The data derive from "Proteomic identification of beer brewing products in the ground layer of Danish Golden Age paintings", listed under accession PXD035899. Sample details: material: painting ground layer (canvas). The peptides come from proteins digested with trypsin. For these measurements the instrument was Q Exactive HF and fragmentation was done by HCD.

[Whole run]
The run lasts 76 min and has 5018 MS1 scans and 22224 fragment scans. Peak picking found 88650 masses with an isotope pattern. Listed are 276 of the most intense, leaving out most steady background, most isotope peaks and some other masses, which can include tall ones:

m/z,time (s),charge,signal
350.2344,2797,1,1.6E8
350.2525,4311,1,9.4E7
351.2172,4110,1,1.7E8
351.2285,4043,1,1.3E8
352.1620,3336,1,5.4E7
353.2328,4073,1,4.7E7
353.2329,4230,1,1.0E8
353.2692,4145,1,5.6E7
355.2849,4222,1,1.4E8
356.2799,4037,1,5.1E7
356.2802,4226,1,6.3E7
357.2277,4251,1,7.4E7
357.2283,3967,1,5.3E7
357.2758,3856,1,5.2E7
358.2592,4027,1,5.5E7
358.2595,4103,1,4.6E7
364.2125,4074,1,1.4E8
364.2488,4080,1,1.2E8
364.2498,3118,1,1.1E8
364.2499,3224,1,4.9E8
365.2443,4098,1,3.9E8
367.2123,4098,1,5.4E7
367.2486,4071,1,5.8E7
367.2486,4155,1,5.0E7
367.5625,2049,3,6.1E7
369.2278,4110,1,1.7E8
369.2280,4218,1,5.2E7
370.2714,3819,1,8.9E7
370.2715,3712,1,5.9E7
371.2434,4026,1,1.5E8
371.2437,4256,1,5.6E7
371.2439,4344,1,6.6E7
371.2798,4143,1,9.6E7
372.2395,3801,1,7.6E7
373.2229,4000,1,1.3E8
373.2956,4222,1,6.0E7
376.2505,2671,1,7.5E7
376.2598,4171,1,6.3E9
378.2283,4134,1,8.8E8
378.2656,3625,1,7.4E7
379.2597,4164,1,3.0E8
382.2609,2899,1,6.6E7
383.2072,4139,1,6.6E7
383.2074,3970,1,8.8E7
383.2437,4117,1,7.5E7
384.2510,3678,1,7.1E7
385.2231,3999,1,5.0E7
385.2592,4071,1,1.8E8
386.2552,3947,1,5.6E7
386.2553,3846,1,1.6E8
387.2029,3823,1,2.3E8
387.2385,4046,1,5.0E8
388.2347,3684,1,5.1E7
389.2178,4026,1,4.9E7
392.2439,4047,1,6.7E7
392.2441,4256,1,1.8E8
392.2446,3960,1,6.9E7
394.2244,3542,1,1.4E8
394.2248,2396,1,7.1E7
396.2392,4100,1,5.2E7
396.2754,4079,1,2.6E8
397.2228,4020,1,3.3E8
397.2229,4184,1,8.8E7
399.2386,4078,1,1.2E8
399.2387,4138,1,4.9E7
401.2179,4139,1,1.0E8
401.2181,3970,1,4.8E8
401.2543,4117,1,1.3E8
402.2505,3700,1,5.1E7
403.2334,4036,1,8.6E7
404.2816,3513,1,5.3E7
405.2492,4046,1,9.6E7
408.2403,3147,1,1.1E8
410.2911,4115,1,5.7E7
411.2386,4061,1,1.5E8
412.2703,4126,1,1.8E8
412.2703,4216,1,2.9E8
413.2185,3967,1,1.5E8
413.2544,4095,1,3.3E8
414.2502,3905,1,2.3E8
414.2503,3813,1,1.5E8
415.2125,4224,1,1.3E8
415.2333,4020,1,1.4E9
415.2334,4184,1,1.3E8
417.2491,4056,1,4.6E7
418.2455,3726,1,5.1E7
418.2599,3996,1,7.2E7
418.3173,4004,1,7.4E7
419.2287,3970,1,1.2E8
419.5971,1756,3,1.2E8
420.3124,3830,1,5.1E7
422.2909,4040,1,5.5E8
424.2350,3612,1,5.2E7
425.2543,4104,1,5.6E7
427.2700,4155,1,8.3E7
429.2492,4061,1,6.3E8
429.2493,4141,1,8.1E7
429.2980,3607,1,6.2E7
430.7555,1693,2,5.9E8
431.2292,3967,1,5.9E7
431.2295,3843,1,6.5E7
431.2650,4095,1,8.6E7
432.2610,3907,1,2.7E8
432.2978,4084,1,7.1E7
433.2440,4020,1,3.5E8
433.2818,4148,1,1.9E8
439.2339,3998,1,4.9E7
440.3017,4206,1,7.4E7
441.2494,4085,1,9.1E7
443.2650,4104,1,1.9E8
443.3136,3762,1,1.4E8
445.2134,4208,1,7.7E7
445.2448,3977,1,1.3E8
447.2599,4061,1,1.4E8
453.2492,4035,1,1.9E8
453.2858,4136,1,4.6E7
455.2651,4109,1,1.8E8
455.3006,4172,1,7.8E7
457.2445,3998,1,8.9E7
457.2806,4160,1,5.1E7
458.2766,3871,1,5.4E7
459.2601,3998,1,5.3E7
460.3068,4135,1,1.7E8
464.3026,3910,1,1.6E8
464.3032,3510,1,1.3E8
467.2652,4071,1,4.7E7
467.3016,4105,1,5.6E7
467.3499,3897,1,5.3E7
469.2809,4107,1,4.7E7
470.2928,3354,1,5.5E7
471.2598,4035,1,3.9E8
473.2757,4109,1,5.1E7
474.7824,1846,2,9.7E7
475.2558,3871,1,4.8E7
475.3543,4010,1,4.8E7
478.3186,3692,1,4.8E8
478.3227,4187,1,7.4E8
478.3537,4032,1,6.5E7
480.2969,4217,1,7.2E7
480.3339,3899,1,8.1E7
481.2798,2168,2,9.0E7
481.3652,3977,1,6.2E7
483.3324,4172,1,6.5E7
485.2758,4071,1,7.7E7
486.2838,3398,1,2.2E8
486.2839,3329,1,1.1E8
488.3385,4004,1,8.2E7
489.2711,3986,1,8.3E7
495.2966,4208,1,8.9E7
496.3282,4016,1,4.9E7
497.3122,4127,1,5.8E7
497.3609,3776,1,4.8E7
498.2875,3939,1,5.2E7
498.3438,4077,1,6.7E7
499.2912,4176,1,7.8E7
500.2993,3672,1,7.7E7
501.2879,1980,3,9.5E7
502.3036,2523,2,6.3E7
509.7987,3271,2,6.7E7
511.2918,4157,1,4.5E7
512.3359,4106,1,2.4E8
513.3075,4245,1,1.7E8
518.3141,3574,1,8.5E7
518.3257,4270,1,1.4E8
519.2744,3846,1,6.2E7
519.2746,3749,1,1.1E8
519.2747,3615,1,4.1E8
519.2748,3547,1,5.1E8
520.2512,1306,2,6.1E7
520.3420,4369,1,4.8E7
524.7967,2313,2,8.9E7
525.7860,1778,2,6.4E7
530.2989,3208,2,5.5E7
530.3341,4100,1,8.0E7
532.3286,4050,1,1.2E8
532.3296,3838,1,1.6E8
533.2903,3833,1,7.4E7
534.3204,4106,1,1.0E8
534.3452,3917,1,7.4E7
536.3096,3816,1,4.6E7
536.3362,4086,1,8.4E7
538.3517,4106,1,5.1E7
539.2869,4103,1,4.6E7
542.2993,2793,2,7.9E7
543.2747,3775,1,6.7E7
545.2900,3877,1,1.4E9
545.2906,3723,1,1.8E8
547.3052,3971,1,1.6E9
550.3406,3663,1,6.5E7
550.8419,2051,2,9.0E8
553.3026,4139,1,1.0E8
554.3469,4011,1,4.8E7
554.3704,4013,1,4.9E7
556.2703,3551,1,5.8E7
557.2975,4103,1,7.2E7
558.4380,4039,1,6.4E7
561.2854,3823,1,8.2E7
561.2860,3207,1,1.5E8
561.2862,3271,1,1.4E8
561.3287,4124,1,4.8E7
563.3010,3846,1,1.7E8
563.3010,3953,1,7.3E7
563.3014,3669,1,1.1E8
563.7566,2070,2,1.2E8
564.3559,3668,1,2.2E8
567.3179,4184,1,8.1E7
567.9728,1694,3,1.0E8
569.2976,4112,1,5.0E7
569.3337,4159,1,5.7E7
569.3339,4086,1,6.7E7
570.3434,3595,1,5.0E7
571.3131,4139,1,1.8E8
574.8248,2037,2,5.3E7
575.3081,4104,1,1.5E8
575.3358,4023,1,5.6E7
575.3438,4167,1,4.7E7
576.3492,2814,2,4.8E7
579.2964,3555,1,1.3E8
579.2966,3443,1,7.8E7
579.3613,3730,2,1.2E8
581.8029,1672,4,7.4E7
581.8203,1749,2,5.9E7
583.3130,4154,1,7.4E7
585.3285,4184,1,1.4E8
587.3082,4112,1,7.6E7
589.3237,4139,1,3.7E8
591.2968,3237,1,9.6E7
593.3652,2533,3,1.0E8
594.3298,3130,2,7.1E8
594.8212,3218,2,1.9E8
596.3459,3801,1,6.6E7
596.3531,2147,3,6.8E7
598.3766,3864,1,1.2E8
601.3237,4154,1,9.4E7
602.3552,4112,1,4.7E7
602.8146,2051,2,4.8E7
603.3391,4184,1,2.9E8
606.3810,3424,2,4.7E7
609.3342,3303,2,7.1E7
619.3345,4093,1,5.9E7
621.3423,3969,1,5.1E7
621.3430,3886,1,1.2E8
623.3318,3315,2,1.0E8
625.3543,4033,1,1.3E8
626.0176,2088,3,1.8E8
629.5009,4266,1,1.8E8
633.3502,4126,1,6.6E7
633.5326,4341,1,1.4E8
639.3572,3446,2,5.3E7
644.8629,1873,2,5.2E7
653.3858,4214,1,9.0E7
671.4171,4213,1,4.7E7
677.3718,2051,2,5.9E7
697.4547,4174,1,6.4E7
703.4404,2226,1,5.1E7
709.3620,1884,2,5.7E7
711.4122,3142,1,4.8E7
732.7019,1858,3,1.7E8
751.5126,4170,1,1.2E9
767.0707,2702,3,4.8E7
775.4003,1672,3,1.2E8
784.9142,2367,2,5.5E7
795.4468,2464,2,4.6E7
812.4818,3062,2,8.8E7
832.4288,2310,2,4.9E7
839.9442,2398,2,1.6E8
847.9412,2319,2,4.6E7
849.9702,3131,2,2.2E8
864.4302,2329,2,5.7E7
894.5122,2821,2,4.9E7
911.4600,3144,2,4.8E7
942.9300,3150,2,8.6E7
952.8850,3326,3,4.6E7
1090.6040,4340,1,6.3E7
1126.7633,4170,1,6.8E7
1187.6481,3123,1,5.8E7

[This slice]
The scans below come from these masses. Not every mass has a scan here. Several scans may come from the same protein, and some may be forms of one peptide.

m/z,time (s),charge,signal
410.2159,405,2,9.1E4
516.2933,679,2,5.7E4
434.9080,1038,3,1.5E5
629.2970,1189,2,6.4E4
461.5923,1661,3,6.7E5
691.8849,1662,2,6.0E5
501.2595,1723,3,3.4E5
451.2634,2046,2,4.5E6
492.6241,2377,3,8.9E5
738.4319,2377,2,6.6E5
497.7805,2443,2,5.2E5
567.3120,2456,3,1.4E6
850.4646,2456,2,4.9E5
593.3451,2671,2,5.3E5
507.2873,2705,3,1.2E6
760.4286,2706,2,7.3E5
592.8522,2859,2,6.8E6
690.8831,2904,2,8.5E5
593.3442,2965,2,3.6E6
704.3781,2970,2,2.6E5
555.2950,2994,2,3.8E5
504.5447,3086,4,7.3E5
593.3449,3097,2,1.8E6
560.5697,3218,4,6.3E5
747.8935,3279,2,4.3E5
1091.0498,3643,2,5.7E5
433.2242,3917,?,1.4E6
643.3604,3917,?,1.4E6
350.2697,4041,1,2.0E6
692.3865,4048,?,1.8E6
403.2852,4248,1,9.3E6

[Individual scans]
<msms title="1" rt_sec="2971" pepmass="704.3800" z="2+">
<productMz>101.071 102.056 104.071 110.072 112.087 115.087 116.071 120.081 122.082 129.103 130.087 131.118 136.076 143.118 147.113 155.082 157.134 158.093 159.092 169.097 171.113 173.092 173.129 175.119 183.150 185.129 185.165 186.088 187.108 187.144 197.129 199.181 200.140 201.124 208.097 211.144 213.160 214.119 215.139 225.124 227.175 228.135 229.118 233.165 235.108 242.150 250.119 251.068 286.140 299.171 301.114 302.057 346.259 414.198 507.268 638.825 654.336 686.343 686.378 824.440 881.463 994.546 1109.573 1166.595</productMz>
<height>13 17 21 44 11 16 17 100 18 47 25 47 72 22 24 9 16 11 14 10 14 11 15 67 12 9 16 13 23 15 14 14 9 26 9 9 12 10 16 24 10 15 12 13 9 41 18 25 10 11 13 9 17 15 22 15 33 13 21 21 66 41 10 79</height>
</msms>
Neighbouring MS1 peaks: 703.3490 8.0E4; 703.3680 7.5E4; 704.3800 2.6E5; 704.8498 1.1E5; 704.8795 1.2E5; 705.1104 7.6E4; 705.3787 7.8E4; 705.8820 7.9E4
Peptide matches:
1. IQGDLGGIFGFQR, 0.50
2. IQGDIGGIFGFQR, 0.50
Assignments under the best match:
101.071	immonium Q
112.087	immonium R-NH3
120.081	immonium F
158.093	y1-NH3+
175.119	y1+
225.124	b2-NH3+
228.135	LGG internal
242.150	b2+
286.140	GDL internal
299.171	b3+
301.114	QGD internal
414.198	b4+
507.268	y4+
638.825	y12-H2O++
654.336	y5+
824.440	y7+
881.463	y8+
994.546	y9+
1109.573	y10+
1166.595	y11+

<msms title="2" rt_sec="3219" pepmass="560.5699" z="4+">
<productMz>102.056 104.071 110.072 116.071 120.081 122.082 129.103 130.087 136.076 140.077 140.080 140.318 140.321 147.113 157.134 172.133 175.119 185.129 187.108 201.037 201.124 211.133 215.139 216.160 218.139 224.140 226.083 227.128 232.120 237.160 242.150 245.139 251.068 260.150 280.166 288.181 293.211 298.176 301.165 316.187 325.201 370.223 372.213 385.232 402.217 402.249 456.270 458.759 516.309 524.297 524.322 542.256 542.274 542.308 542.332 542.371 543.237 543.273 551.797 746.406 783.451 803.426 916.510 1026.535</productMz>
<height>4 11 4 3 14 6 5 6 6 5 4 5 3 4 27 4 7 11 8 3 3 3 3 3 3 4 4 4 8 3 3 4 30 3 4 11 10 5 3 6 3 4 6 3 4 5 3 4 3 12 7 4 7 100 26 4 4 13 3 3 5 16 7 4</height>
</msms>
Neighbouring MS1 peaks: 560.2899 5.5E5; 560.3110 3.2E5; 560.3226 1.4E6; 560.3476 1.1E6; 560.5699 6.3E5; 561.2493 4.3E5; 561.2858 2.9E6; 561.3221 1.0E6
Peptide matches: not identified

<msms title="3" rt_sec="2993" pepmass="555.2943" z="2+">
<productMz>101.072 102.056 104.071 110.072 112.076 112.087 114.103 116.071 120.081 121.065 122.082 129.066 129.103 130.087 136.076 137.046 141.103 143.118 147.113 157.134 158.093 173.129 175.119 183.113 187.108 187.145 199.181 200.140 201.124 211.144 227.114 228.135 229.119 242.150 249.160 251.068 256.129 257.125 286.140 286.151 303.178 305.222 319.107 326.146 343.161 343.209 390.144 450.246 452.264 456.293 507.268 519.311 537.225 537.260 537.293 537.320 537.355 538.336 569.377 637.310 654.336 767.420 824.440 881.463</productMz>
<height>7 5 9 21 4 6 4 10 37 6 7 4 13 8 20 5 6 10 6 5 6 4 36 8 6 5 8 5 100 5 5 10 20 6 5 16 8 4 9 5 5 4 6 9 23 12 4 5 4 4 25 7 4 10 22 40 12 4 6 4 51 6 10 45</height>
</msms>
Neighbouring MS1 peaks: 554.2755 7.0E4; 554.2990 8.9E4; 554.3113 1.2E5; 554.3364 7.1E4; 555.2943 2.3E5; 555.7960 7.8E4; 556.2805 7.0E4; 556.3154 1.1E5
Peptide matches:
1. DLGGIFGFQR, 0.50
2. DIGGIFGFQR, 0.50
Assignments under the best match:
101.072	immonium Q
112.087	immonium R-NH3
120.081	immonium F
158.093	y1-NH3+
175.119	y1+
201.124	a2+
228.135	LGG internal
229.119	b2+
286.140	b3+
286.151	y2-NH3+
303.178	y2+
343.161	b4+
450.246	y3+
507.268	y4+
637.310	y5-NH3+
654.336	y5+
767.420	y6+
824.440	y7+
881.463	y8+

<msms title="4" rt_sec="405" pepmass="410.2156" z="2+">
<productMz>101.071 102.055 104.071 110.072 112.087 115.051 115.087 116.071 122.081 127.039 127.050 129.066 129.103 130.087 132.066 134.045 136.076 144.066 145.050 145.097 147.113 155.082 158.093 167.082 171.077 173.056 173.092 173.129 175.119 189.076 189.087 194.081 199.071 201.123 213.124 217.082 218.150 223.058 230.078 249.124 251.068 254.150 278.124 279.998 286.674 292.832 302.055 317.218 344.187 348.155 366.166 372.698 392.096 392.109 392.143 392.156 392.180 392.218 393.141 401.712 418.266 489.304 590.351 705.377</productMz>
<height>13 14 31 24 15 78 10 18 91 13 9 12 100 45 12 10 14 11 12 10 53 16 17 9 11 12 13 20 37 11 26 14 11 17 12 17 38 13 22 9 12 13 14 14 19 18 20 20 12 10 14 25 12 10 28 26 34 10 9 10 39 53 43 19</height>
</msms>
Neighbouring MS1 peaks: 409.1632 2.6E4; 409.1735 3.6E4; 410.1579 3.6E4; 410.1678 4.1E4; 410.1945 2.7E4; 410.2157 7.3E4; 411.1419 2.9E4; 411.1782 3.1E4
Peptide matches:
1. GGDTATVAK, 0.99
Assignments:
115.051	b2+
129.103	y1-H2O+
130.087	y1-NH3+
147.113	y1+
201.123	y2-NH3+
218.150	y2+
230.078	b3+
286.674	y6-H2O++
317.218	y3+
344.187	y7-H2O++
372.698	y8-H2O++
418.266	y4+
489.304	y5+
590.351	y6+
705.377	y7+

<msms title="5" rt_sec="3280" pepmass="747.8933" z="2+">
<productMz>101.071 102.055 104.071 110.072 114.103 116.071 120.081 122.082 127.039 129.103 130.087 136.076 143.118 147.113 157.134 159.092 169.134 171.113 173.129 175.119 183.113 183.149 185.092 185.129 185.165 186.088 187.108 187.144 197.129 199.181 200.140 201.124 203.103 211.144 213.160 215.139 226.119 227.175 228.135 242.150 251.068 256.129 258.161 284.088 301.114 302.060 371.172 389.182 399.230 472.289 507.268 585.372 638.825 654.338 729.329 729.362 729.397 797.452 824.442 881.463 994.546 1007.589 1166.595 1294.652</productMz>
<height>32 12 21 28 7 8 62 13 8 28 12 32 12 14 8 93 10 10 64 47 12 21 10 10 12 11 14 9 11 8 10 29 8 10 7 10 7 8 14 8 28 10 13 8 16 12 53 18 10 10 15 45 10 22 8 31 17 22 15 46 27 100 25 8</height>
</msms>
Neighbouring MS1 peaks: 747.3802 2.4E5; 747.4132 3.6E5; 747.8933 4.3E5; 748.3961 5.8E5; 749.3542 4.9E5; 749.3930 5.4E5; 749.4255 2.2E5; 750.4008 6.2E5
Peptide matches:
1. SIQGDLGGIFGFQR, 0.50
2. SIQGDIGGIFGFQR, 0.50
Assignments under the best match:
101.071	immonium Q
120.081	immonium F
173.129	a2+
175.119	y1+
183.113	b2-H2O+
201.124	b2+
228.135	LGG internal
301.114	QGD internal
507.268	y4+
638.825	y12-H2O++
654.338	y5+
824.442	y7+
881.463	y8+
994.546	y9+
1166.595	y11+
1294.652	y12+

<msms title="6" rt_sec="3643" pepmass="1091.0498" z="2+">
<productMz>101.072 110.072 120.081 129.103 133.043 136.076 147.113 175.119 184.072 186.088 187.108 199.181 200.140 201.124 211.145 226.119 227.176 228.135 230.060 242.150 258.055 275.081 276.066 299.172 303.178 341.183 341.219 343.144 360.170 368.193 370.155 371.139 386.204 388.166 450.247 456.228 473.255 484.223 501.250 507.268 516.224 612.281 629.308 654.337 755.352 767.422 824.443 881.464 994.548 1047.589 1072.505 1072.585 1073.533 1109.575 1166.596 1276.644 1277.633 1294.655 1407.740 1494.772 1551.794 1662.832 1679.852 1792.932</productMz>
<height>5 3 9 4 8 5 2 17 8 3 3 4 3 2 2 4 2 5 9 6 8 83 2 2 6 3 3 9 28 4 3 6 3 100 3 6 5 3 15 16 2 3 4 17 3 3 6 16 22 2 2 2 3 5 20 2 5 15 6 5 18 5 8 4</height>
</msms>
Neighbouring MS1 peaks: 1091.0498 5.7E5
Peptide matches:
1. C(cam)NIIQGSIQGDLGGIFGFQR with an M+1 precursor, 0.45
2. C(cam)NIIQGSIQGDIGGIFGFQR with an M+1 precursor, 0.45
Assignments under the best match:
101.072	immonium Q
120.081	immonium F
133.043	a1+
175.119	y1+
186.088	QG internal
199.181	II-CO internal
200.140	NI-CO internal
201.124	SI internal
227.176	II internal
228.135	NI internal
242.150	IQ internal
258.055	b2-NH3+
275.081	b2+
299.172	IQG internal
303.178	y2+
341.219	NII internal
360.170	a3+
370.155	b3-H2O+
371.139	b3-NH3+
386.204	IQGS internal
388.166	b3+
450.247	y3+
473.255	a4+
484.223	b4-NH3+
501.250	b4+
507.268	y4+
612.281	b5-NH3+
629.308	b5+
654.337	y5+
755.352	b7-H2O+
767.422	y6+
824.443	y7+
881.464	y8+
994.548	y9+
1109.575	y10+
1166.596	y11+
1276.644	y12-H2O+
1277.633	y12-NH3+
1294.655	y12+
1407.740	y13+
1494.772	y14+
1551.794	y15+
1662.832	y16-NH3+
1679.852	y16+
1792.932	y17+

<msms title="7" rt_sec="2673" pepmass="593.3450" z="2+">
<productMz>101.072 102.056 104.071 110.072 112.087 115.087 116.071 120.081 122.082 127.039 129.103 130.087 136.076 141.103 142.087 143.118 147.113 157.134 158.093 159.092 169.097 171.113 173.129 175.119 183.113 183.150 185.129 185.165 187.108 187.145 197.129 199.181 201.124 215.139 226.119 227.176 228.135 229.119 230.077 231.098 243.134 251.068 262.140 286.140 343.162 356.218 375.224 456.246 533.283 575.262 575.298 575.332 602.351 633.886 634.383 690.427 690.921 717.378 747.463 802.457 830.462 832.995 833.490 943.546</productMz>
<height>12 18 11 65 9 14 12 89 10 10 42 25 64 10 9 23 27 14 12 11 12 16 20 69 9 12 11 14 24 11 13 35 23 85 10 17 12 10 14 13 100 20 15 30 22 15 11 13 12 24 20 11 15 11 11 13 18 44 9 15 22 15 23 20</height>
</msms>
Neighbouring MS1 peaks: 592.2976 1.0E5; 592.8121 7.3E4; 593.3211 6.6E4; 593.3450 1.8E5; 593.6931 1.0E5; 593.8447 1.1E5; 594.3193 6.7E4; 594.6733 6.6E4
Peptide matches:
1. IQ(deam)LIDNLLDK, 0.99
Assignments:
129.103	y1-H2O+
130.087	y1-NH3+
147.113	y1+
215.139	a2+
243.134	b2+
262.140	y2+
343.162	IDN internal
356.218	b3+
375.224	y3+
456.246	LIDN internal
602.351	y5+
717.378	y6+
830.462	y7+
943.546	y8+

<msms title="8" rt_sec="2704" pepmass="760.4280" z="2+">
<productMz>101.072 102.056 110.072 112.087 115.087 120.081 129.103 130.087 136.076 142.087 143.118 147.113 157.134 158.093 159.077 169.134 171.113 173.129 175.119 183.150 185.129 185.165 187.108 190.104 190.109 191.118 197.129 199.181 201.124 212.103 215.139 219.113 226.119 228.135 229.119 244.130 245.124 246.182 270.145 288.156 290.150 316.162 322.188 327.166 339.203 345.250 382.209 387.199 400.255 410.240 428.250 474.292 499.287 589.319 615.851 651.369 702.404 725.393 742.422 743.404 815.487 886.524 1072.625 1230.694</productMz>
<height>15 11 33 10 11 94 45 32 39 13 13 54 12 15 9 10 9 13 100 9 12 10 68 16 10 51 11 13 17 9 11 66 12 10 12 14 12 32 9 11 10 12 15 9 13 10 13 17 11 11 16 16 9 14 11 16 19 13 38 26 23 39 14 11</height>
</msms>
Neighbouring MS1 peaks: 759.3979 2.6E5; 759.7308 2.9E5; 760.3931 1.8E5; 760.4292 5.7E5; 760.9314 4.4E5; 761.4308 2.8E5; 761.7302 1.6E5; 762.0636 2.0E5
Peptide matches:
1. FAAGTK(cm)ALLDEVVK, 0.75
Assignments:
102.056	immonium E
120.081	immonium F
129.103	y1-H2O+
130.087	y1-NH3+
147.113	y1+
191.118	a2+
219.113	b2+
246.182	y2+
290.150	b3+
345.250	y3+
474.292	y4+
589.319	y5+
615.851	y11++
651.369	y12++
702.404	y6+
815.487	y7+
886.524	y8+
1072.625	y9+
1230.694	y11+

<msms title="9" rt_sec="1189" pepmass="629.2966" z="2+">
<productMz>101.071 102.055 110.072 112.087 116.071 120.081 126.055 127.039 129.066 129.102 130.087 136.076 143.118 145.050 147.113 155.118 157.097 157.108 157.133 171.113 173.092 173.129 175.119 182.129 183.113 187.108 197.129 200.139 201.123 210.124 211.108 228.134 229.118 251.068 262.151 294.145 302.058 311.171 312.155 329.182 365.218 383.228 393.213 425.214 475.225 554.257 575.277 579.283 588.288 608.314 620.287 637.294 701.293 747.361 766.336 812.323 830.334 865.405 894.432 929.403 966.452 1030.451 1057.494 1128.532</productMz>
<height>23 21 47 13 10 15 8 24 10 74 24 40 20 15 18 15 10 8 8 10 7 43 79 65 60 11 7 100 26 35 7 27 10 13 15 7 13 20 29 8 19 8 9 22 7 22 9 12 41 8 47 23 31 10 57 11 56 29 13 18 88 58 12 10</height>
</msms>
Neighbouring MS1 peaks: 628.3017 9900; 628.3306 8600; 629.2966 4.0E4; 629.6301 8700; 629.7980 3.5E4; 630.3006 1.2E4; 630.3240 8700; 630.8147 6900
Peptide matches:
1. QVTVEM(ox)EYSR, 0.99
Assignments:
101.071	a1+
102.055	immonium E
112.087	immonium R-NH3
136.076	immonium Y
157.108	y1-H2O+
173.129	VT-CO internal
175.119	y1+
183.113	VT-H2O internal
200.139	a2+
201.123	VT internal
210.124	b2-H2O+
211.108	b2-NH3+
228.134	b2+
229.118	VE internal
262.151	y2+
311.171	b3-H2O+
312.155	b3-NH3+
329.182	b3+
425.214	y3+
554.257	y4+
620.287	prec-H2O++
637.294	y5-CH4SO+
701.293	y5+
766.336	y6-CH4SO+
812.323	y6-H2O+
830.334	y6+
865.405	y7-CH4SO+
929.403	y7+
966.452	y8-CH4SO+
1030.451	y8+

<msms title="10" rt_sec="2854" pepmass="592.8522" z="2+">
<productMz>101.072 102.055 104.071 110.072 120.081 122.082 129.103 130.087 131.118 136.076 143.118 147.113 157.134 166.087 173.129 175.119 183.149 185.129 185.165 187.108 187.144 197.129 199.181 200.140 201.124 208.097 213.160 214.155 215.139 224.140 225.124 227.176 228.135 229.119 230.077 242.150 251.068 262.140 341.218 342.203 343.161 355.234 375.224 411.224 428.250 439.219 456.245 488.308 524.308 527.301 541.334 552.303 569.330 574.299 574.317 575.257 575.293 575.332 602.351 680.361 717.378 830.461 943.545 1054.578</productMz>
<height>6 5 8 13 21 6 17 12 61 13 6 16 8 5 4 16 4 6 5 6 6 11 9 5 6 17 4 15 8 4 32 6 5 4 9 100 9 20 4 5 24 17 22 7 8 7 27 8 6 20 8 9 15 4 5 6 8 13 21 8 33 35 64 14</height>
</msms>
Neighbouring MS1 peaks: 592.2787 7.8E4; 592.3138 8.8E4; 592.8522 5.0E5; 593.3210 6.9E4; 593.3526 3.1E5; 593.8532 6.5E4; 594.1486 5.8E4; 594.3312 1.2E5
Relative to scan 7, this peptide measures about 0.99 Da lighter. Recurring here: that scan's y1+, y2+, y3+, y5+, y6+, y7+ and y8+. Moved by the same mass: that scan's b2+ to 242.150, b3+ to 355.234.
Peptide matches:
1. IQLIDNLLDK, 0.99
Assignments:
101.072	immonium Q
129.103	y1-H2O+
130.087	y1-NH3+
147.113	y1+
199.181	LI-CO internal
200.140	NL-CO internal
201.124	ID-CO internal
214.155	a2+
224.140	b2-H2O+
225.124	b2-NH3+
227.176	LI internal
228.135	NL internal
229.119	ID internal
230.077	DN internal
242.150	b2+
262.140	y2+
341.218	NLL internal
342.203	LID internal
343.161	IDN internal
355.234	b3+
375.224	y3+
456.245	LIDN internal
488.308	y4+
527.301	y9-H2O++
602.351	y5+
680.361	b6-NH3+
717.378	y6+
830.461	y7+
943.545	y8+
1054.578	y9-NH3+

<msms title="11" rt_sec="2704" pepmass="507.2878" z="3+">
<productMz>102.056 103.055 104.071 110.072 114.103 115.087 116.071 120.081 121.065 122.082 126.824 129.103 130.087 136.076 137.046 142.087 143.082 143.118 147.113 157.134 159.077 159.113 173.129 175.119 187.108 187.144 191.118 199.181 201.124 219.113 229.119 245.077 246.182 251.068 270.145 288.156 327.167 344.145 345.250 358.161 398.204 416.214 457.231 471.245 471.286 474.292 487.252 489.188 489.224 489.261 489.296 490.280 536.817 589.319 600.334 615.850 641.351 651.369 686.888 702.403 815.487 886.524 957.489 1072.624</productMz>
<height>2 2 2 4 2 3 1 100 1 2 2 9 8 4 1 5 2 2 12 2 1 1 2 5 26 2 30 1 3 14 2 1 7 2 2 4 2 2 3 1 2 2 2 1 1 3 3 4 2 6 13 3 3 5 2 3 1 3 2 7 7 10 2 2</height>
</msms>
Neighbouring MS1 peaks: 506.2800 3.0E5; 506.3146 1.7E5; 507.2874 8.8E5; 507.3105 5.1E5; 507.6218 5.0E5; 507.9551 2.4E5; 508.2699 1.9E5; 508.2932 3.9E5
Peptide matches:
1. FAAGTK(cm)ALLDEVVK, 0.75
Assignments:
102.056	immonium E
115.087	AA-CO internal
120.081	immonium F
129.103	y1-H2O+
130.087	y1-NH3+
143.082	AA internal
147.113	y1+
159.077	GT internal
173.129	y3++
191.118	a2+
201.124	LD-CO internal
219.113	b2+
229.119	LD internal
245.077	DE internal
246.182	y2+
270.145	TK(cm)-H2O internal
288.156	TK(cm) internal
344.145	DEV internal
345.250	y3+
358.161	LDE internal
416.214	AGTK(cm) internal
457.231	LDEV internal
471.245	LLDE internal
474.292	y4+
536.817	y9++
589.319	y5+
615.850	y11++
651.369	y12++
686.888	y13++
702.403	y6+
815.487	y7+
886.524	y8+
1072.624	y9+

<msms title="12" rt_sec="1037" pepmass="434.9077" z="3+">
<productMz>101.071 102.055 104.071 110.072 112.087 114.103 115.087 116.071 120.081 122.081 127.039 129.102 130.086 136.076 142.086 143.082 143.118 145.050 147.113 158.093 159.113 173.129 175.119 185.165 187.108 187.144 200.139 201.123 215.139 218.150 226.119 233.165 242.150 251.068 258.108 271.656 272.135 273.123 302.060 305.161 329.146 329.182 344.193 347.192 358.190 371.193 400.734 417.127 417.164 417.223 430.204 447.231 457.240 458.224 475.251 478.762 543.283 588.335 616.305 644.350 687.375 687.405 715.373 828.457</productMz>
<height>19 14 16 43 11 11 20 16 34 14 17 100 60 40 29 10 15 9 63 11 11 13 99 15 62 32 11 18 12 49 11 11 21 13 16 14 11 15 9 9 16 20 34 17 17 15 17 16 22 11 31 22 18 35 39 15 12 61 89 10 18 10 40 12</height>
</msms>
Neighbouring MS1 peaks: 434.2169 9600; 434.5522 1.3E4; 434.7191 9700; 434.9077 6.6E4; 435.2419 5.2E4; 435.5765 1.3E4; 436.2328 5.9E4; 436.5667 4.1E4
Peptide matches:
1. DRASK(cm)VIQEAK, 0.75
Assignments:
101.071	immonium Q
102.055	immonium E
112.087	immonium R-NH3
129.102	y1-H2O+
130.086	y1-NH3+
147.113	y1+
200.139	y2-H2O+
201.123	y2-NH3+
218.150	y2+
272.135	b2+
329.146	QEA internal
329.182	y3-H2O+
347.192	y3+
358.190	b6++
371.193	IQE internal
430.204	b4+
457.240	y4-H2O+
458.224	y4-NH3+
475.251	y4+
478.762	b8++
543.283	b9++
588.335	y5+
616.305	b5+
687.375	a6+
687.405	y6+
715.373	b6+
828.457	b7+

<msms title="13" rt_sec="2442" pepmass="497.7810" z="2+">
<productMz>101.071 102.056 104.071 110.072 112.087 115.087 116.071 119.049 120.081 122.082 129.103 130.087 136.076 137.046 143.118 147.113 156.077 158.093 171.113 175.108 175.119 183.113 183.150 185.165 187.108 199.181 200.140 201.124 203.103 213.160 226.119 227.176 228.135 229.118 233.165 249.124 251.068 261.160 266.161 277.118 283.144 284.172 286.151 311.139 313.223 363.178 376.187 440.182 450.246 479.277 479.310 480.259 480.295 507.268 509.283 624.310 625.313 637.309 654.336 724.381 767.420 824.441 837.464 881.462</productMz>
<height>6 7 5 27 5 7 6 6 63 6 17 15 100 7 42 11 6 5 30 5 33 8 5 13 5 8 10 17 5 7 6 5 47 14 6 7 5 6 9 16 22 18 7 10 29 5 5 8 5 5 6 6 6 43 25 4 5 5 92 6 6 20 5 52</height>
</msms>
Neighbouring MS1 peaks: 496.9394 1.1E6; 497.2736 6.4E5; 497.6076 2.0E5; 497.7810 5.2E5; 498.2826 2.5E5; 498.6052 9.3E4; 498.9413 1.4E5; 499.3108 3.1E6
Peptide matches:
1. LGGIFGFQR, 0.50
2. IGGIFGFQR, 0.50
Assignments under the best match:
101.071	immonium Q
112.087	immonium R-NH3
120.081	immonium F
143.118	a2+
158.093	y1-NH3+
171.113	b2+
175.119	y1+
200.140	a3+
228.135	b3+
233.165	IF-CO internal
261.160	IF internal
286.151	y2-NH3+
450.246	y3+
507.268	y4+
637.309	y5-NH3+
654.336	y5+
767.420	y6+
824.441	y7+
881.462	y8+

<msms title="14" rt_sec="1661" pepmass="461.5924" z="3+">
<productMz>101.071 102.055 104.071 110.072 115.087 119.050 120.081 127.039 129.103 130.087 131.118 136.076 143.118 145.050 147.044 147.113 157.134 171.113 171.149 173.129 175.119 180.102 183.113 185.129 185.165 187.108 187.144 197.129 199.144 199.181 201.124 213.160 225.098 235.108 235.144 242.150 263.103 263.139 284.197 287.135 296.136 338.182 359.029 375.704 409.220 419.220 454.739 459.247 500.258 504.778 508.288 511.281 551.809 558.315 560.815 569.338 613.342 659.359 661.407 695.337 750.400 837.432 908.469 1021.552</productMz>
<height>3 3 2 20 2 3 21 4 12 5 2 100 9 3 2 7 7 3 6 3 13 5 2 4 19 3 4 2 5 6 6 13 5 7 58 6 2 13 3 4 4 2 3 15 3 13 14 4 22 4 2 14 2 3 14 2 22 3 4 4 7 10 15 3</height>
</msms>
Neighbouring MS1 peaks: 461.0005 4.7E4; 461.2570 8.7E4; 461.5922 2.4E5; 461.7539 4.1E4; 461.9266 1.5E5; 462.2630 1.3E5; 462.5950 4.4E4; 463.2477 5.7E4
Peptide matches:
1. YVVLASHLGRPNG, 0.99
Assignments:
110.072	immonium H
136.076	immonium Y
143.118	LG-CO internal
157.134	LA-CO internal
171.113	LG internal
171.149	VV-CO internal
185.129	LA internal
185.165	VL-CO internal
199.144	VV internal
213.160	VL internal
225.098	SH internal
235.144	a2+
263.139	b2+
284.197	VLA internal
287.135	y3+
296.136	ASH internal
338.182	SHL internal
375.704	y7++
409.220	LASH internal
419.220	y8++
454.739	y9++
500.258	y5+
511.281	y10++
551.809	y11-H2O++
560.815	y11++
613.342	y6+
750.400	y7+
837.432	y8+
908.469	y9+
1021.552	y10+

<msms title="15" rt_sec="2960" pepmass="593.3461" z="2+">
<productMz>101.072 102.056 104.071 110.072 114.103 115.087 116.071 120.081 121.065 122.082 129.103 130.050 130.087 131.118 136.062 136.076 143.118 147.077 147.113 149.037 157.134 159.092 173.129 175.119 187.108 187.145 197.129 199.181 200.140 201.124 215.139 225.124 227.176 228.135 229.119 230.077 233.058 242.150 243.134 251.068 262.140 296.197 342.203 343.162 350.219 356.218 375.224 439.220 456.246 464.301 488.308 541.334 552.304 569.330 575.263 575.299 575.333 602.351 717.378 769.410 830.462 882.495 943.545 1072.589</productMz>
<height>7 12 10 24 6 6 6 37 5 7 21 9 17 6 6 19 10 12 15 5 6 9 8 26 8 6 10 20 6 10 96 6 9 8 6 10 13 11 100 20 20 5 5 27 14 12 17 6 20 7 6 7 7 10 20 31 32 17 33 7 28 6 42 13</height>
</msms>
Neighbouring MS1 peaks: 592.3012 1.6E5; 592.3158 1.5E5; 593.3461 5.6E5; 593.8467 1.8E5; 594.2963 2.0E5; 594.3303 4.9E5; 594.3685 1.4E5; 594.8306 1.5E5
The same precursor as scan 7, but 5 min later. The peaks in common include that scan's b3+, y1+, y2+, y3+, y5+, y6+, y7+ and y8+.
Peptide matches:
1. IQ(deam)LIDNLLDK, 0.99
Assignments:
129.103	y1-H2O+
130.087	y1-NH3+
147.113	y1+
199.181	LI-CO internal
200.140	NL-CO internal
201.124	ID-CO internal
215.139	a2+
225.124	b2-H2O+
227.176	LI internal
228.135	NL internal
229.119	ID internal
230.077	DN internal
243.134	b2+
262.140	y2+
342.203	LID internal
343.162	IDN internal
356.218	b3+
375.224	y3+
456.246	LIDN internal
488.308	y4+
602.351	y5+
717.378	y6+
830.462	y7+
943.545	y8+
1072.589	y9+

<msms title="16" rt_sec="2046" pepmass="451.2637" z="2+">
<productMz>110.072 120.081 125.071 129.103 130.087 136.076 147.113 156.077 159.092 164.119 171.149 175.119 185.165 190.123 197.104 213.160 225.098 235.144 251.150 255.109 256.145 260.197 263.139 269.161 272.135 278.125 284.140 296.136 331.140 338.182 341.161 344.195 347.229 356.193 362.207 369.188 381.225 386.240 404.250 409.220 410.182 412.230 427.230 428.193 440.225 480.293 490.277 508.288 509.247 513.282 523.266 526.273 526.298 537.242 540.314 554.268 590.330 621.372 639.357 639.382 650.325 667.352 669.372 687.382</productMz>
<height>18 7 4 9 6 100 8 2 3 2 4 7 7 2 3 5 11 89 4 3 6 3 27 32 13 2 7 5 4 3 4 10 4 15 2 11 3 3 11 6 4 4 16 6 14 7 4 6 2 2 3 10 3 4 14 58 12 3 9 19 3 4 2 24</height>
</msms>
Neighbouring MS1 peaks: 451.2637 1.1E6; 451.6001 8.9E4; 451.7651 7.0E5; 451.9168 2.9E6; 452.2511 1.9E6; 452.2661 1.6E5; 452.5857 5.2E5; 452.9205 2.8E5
Against scan 14, the neutral mass is about 481.24 Da lighter. The peaks in common include that scan's b2+. Shifted by that mass: scan 14's y7+ to 269.161 (y2+ here), y8+ to 356.193 (y3+ here), y9+ to 427.230 (y4+ here), y10+ to 540.314 (y5+ here).
Peptide matches:
1. YVVLASHL, 0.99
Assignments:
110.072	immonium H
136.076	immonium Y
185.165	VL-CO internal
197.104	SH-CO internal
213.160	VL internal
225.098	SH internal
235.144	a2+
251.150	y2-H2O+
263.139	b2+
269.161	y2+
278.125	ASH-H2O internal
296.136	ASH internal
338.182	y3-H2O+
344.195	b3-H2O+
356.193	y3+
362.207	b3+
409.220	y4-H2O+
427.230	y4+
540.314	y5+
621.372	y6-H2O+
639.382	y6+

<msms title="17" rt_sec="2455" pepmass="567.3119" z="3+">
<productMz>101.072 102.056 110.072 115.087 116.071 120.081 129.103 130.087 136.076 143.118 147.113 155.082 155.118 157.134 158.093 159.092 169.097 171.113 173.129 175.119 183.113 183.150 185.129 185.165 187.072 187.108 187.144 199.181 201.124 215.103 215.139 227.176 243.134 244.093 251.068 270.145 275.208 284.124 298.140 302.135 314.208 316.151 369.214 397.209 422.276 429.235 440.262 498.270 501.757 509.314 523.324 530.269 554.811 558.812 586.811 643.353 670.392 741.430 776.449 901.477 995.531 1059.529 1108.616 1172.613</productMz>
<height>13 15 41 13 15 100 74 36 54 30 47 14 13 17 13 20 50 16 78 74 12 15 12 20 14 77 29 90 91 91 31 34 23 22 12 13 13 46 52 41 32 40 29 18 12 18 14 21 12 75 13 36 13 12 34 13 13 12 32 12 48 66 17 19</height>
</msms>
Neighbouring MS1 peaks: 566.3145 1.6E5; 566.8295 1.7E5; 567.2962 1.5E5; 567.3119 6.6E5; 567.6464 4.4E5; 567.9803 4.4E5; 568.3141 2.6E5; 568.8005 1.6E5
Peptide matches:
1. VDSIIIGGGM(ox)AFTFKK, 0.99
Assignments:
120.081	immonium F
129.103	y1-H2O+
130.087	y1-NH3+
147.113	y1+
187.108	a2+
215.103	b2+
275.208	y2+
284.124	b3-H2O+
298.140	DSI-H2O internal
302.135	b3+
314.208	SII internal
316.151	DSI internal
397.209	b4-H2O+
422.276	y3+
429.235	DSII internal
498.270	y10-CH4SO++
501.757	y9++
523.324	y4+
530.269	y10++
554.811	y11-CH4SO++
586.811	y11++
643.353	y12++
670.392	y5+
741.430	y6+
995.531	y10-CH4SO+
1059.529	y10+
1108.616	y11-CH4SO+
1172.613	y11+

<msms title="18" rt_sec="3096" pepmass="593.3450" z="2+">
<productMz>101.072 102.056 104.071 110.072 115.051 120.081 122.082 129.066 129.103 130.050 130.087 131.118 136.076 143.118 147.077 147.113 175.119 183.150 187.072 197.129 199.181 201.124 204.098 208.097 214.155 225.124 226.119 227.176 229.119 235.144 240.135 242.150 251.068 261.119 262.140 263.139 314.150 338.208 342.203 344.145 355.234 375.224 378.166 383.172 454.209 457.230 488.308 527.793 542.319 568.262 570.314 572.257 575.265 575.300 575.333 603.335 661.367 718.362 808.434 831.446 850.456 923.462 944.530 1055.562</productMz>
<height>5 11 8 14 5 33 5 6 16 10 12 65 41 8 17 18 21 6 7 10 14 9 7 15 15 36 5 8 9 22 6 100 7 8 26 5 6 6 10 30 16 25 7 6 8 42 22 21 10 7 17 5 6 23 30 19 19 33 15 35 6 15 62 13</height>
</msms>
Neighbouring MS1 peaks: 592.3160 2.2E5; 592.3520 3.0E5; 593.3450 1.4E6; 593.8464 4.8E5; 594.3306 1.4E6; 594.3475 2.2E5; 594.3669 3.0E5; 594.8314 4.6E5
The same precursor as scan 7, but 7 min later. A modification may sit on another residue here, which would move the fragments between the two sites. Shared peaks include scan 7's y1+, y2+ and y3+.
Peptide matches:
1. IQLIDN(deam)LLDK, 0.99
Assignments:
101.072	immonium Q
129.103	y1-H2O+
130.087	y1-NH3+
147.113	y1+
199.181	LI-CO internal
201.124	ID-CO internal
214.155	a2+
225.124	b2-NH3+
227.176	LI internal
229.119	ID internal
242.150	b2+
262.140	y2+
338.208	b3-NH3+
342.203	LID internal
344.145	IDN(deam) internal
355.234	b3+
375.224	y3+
457.230	LIDN(deam) internal
488.308	y4+
527.793	y9-H2O++
603.335	y5+
718.362	y6+
831.446	y7+
944.530	y8+
1055.562	y9-NH3+

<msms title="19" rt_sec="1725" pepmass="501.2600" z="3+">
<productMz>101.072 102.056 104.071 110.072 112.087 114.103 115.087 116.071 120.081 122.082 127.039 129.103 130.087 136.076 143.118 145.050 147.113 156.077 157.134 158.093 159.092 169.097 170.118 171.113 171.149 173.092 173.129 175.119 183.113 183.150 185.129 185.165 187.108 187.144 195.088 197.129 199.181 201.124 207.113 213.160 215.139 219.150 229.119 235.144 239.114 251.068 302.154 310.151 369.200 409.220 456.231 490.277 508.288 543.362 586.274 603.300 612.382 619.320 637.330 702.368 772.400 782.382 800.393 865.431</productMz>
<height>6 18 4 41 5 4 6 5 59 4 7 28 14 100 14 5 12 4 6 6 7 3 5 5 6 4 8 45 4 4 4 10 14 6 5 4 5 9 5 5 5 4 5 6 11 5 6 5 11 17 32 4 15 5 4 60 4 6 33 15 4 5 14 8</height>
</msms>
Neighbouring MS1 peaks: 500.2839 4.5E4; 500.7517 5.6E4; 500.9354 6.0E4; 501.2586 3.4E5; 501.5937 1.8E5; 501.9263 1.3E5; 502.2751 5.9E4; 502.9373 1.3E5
Peptide matches:
1. HTAVVEYVFSGHR, 0.99
Assignments:
102.056	immonium E
110.072	immonium H
112.087	immonium R-NH3
120.081	immonium F
136.076	immonium Y
143.118	AV-CO internal
158.093	y1-NH3+
171.113	AV internal
173.092	TA internal
175.119	y1+
195.088	GH internal
201.124	VE-CO internal
229.119	VE internal
239.114	b2+
302.154	y5++
310.151	b3+
369.200	y3+
409.220	b4+
456.231	y4+
490.277	b5-H2O+
508.288	b5+
586.274	y5-NH3+
603.300	y5+
619.320	b6-H2O+
637.330	b6+
702.368	y6+
772.400	a7+
782.382	b7-H2O+
800.393	b7+
865.431	y7+

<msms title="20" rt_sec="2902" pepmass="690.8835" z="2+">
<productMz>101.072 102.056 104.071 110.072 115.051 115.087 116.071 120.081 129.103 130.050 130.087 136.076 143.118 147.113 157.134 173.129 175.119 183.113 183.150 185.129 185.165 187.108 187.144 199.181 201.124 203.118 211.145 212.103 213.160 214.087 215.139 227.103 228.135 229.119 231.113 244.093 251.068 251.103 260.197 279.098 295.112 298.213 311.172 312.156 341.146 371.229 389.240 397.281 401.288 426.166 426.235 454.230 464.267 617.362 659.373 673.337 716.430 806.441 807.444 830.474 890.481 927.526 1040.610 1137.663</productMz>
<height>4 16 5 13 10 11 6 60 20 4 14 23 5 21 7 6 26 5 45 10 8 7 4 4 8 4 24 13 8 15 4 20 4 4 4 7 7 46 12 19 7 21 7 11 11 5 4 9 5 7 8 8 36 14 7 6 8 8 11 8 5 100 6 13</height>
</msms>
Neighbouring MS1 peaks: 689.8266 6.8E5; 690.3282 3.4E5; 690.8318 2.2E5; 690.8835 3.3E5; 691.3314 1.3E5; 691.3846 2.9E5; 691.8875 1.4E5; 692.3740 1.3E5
Peptide matches:
1. GGEPLPNVSELLR, 0.50
2. GGEPLPNVSELIR, 0.50
Assignments under the best match:
102.056	immonium E
115.051	b2+
175.119	y1+
244.093	b3+
311.172	PNV internal
341.146	b4+
401.288	y3+
426.235	a5+
454.230	b5+
464.267	y8++
617.362	y5+
716.430	y6+
830.474	y7+
927.526	y8+
1040.610	y9+
1137.663	y10+

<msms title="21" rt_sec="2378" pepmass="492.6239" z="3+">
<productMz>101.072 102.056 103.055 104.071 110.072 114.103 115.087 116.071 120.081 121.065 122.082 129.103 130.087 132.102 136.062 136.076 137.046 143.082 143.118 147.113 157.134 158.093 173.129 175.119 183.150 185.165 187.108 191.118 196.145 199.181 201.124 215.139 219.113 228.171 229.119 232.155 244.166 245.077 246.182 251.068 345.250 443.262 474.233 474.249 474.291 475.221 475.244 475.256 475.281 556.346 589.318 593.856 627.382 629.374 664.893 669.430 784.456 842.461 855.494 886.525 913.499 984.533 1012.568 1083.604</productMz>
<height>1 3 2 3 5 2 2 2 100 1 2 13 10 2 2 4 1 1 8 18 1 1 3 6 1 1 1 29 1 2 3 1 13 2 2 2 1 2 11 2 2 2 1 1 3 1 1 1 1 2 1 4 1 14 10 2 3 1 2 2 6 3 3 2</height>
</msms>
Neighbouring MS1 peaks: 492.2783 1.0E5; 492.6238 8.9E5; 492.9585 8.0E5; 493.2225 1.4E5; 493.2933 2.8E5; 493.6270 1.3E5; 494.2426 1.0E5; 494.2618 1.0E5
Peptide matches:
1. FAAGTK(me)ALLDEVVK, 0.85
Assignments:
102.056	immonium E
115.087	AA-CO internal
120.081	immonium F
129.103	y1-H2O+
130.087	y1-NH3+
143.082	AA internal
147.113	y1+
173.129	y3++
191.118	a2+
201.124	LD-CO internal
219.113	b2+
228.171	y2-H2O+
229.119	LD internal
244.166	TK(me) internal
245.077	DE internal
246.182	y2+
345.250	y3+
474.291	y4+
556.346	y10-H2O++
589.318	y5+
593.856	y11++
629.374	y12++
664.893	y13++
886.525	y8+

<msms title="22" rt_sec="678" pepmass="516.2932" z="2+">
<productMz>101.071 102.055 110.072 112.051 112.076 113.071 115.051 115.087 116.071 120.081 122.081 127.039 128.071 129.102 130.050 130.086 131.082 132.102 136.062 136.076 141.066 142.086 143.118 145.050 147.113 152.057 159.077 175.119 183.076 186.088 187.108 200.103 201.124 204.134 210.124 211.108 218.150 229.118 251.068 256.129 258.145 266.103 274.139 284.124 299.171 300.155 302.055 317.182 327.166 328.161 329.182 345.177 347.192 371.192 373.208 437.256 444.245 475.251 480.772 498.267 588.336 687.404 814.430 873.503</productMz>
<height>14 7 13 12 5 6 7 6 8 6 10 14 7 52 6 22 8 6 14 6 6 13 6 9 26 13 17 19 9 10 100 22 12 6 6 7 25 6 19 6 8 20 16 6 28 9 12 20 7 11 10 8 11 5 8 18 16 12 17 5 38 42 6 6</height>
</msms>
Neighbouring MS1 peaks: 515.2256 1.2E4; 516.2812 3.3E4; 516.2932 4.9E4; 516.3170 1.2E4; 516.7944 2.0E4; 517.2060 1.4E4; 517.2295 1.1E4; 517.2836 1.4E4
Peptide matches:
1. ASK(cm)VIQEAK, 0.75
Assignments:
101.071	immonium Q
102.055	immonium E
129.102	y1-H2O+
130.086	y1-NH3+
131.082	a2+
141.066	b2-H2O+
147.113	y1+
159.077	b2+
201.124	y2-NH3+
218.150	y2+
317.182	a3+
327.166	b3-H2O+
329.182	y3-H2O+
345.177	b3+
347.192	y3+
371.192	IQE internal
373.208	SK(cm)V internal
437.256	y7++
444.245	b4+
475.251	y4+
480.772	y8++
588.336	y5+
687.404	y6+
814.430	b7+
873.503	y7+

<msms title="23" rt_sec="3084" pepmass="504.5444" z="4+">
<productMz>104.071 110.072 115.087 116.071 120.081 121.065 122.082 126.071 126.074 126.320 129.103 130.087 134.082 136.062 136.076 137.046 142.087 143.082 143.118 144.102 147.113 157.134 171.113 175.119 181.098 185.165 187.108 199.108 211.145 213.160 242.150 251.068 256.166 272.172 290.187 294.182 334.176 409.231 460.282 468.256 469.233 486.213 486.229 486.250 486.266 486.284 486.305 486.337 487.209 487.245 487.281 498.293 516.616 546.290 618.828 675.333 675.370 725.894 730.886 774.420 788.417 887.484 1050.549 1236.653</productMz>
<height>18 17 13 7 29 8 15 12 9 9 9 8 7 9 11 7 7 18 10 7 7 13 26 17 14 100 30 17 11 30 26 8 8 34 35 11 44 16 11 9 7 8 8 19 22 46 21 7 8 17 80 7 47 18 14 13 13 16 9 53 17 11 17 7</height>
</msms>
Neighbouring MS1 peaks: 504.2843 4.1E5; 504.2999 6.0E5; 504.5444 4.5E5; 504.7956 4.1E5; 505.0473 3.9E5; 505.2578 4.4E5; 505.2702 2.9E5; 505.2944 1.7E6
Peptide matches:
1. IVAALPTIK(cm)YVLEHHPR, 0.75
Assignments:
110.072	immonium H
136.076	immonium Y
175.119	y1+
185.165	a2+
213.160	b2+
242.150	VAA internal
256.166	AAL internal
272.172	y2+
409.231	y3+
498.293	PTIK(cm) internal
516.616	y12+++
546.290	y4+
618.828	y9++
675.333	y5+
675.370	y10++
725.894	y11++
774.420	y12++
788.417	y6+
887.484	y7+
1050.549	y8+
1236.653	y9+

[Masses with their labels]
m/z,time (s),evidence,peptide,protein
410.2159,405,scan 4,GGDTATVAK,PGK1
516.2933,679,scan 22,ASK(cm)VIQEAK (uncertain),"PINA, if the peptide is right"
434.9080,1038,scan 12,DRASK(cm)VIQEAK (uncertain),"PINA, if the peptide is right"
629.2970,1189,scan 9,QVTVEM(ox)EYSR,Ribonuclease (A0A3B6JCE1)
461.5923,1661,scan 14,YVVLASHLGRPNG,PGK1
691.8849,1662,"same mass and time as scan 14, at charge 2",YVVLASHLGRPNG,PGK1
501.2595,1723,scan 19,HTAVVEYVFSGHR,Ribonuclease (A0A3B6JCE1)
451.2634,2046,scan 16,YVVLASHL,PGK1
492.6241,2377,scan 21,FAAGTK(me)ALLDEVVK,PGK1
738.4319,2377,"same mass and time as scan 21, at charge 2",FAAGTK(me)ALLDEVVK,PGK1
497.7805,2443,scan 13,LGGIFGFQR (I or L uncertain),PINA
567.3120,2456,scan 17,VDSIIIGGGM(ox)AFTFKK,PGK1
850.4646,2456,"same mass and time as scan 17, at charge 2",VDSIIIGGGM(ox)AFTFKK,PGK1
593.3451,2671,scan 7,IQ(deam)LIDNLLDK,PGK1
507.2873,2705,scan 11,FAAGTK(cm)ALLDEVVK (uncertain),"PGK1, if the peptide is right"
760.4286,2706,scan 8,FAAGTK(cm)ALLDEVVK (uncertain),"PGK1, if the peptide is right"
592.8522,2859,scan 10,IQLIDNLLDK,PGK1
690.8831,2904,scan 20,GGEPLPNVSELLR (I or L uncertain),Ribonuclease (A0A3B6JCE1)
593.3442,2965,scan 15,IQ(deam)LIDNLLDK,PGK1
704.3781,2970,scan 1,IQGDLGGIFGFQR (I or L uncertain),PINA
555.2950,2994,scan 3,DLGGIFGFQR (I or L uncertain),PINA
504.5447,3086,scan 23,IVAALPTIK(cm)YVLEHHPR (uncertain),"PGK1, if the peptide is right"
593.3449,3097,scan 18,IQLIDN(deam)LLDK,PGK1
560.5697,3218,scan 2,unassigned,-
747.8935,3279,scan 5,SIQGDLGGIFGFQR (I or L uncertain),PINA
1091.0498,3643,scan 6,C(cam)NIIQGSIQGDLGGIFGFQR with an M+1 precursor (I or L uncertain),PINA
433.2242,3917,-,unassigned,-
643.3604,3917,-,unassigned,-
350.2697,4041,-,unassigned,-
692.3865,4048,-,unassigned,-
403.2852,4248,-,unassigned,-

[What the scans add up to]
- Scans 1, 3, 5, 6 and 13: 5 peptides of Puroindoline-A (PINA, P33432, Triticum aestivum). These scans cover residues 96-115 of its 148 residues. Scans 12 and 22 may belong here too.
- Scans 4, 7, 10, 14, 15, 16, 17, 18 and 21: 6 peptides of Phosphoglycerate kinase (PGK1, P00560, Saccharomyces cerevisiae). These scans cover residues 57-69, 219-244, 346-359 and 371-379 of its 416 residues. Scans 8, 11 and 23 may belong here too.
- Scans 9, 19 and 20: 3 peptides of Ribonuclease (A0A3B6JCE1, Triticum aestivum). These scans cover residues 127-139, 456-465 and 596-608 of its 995 residues.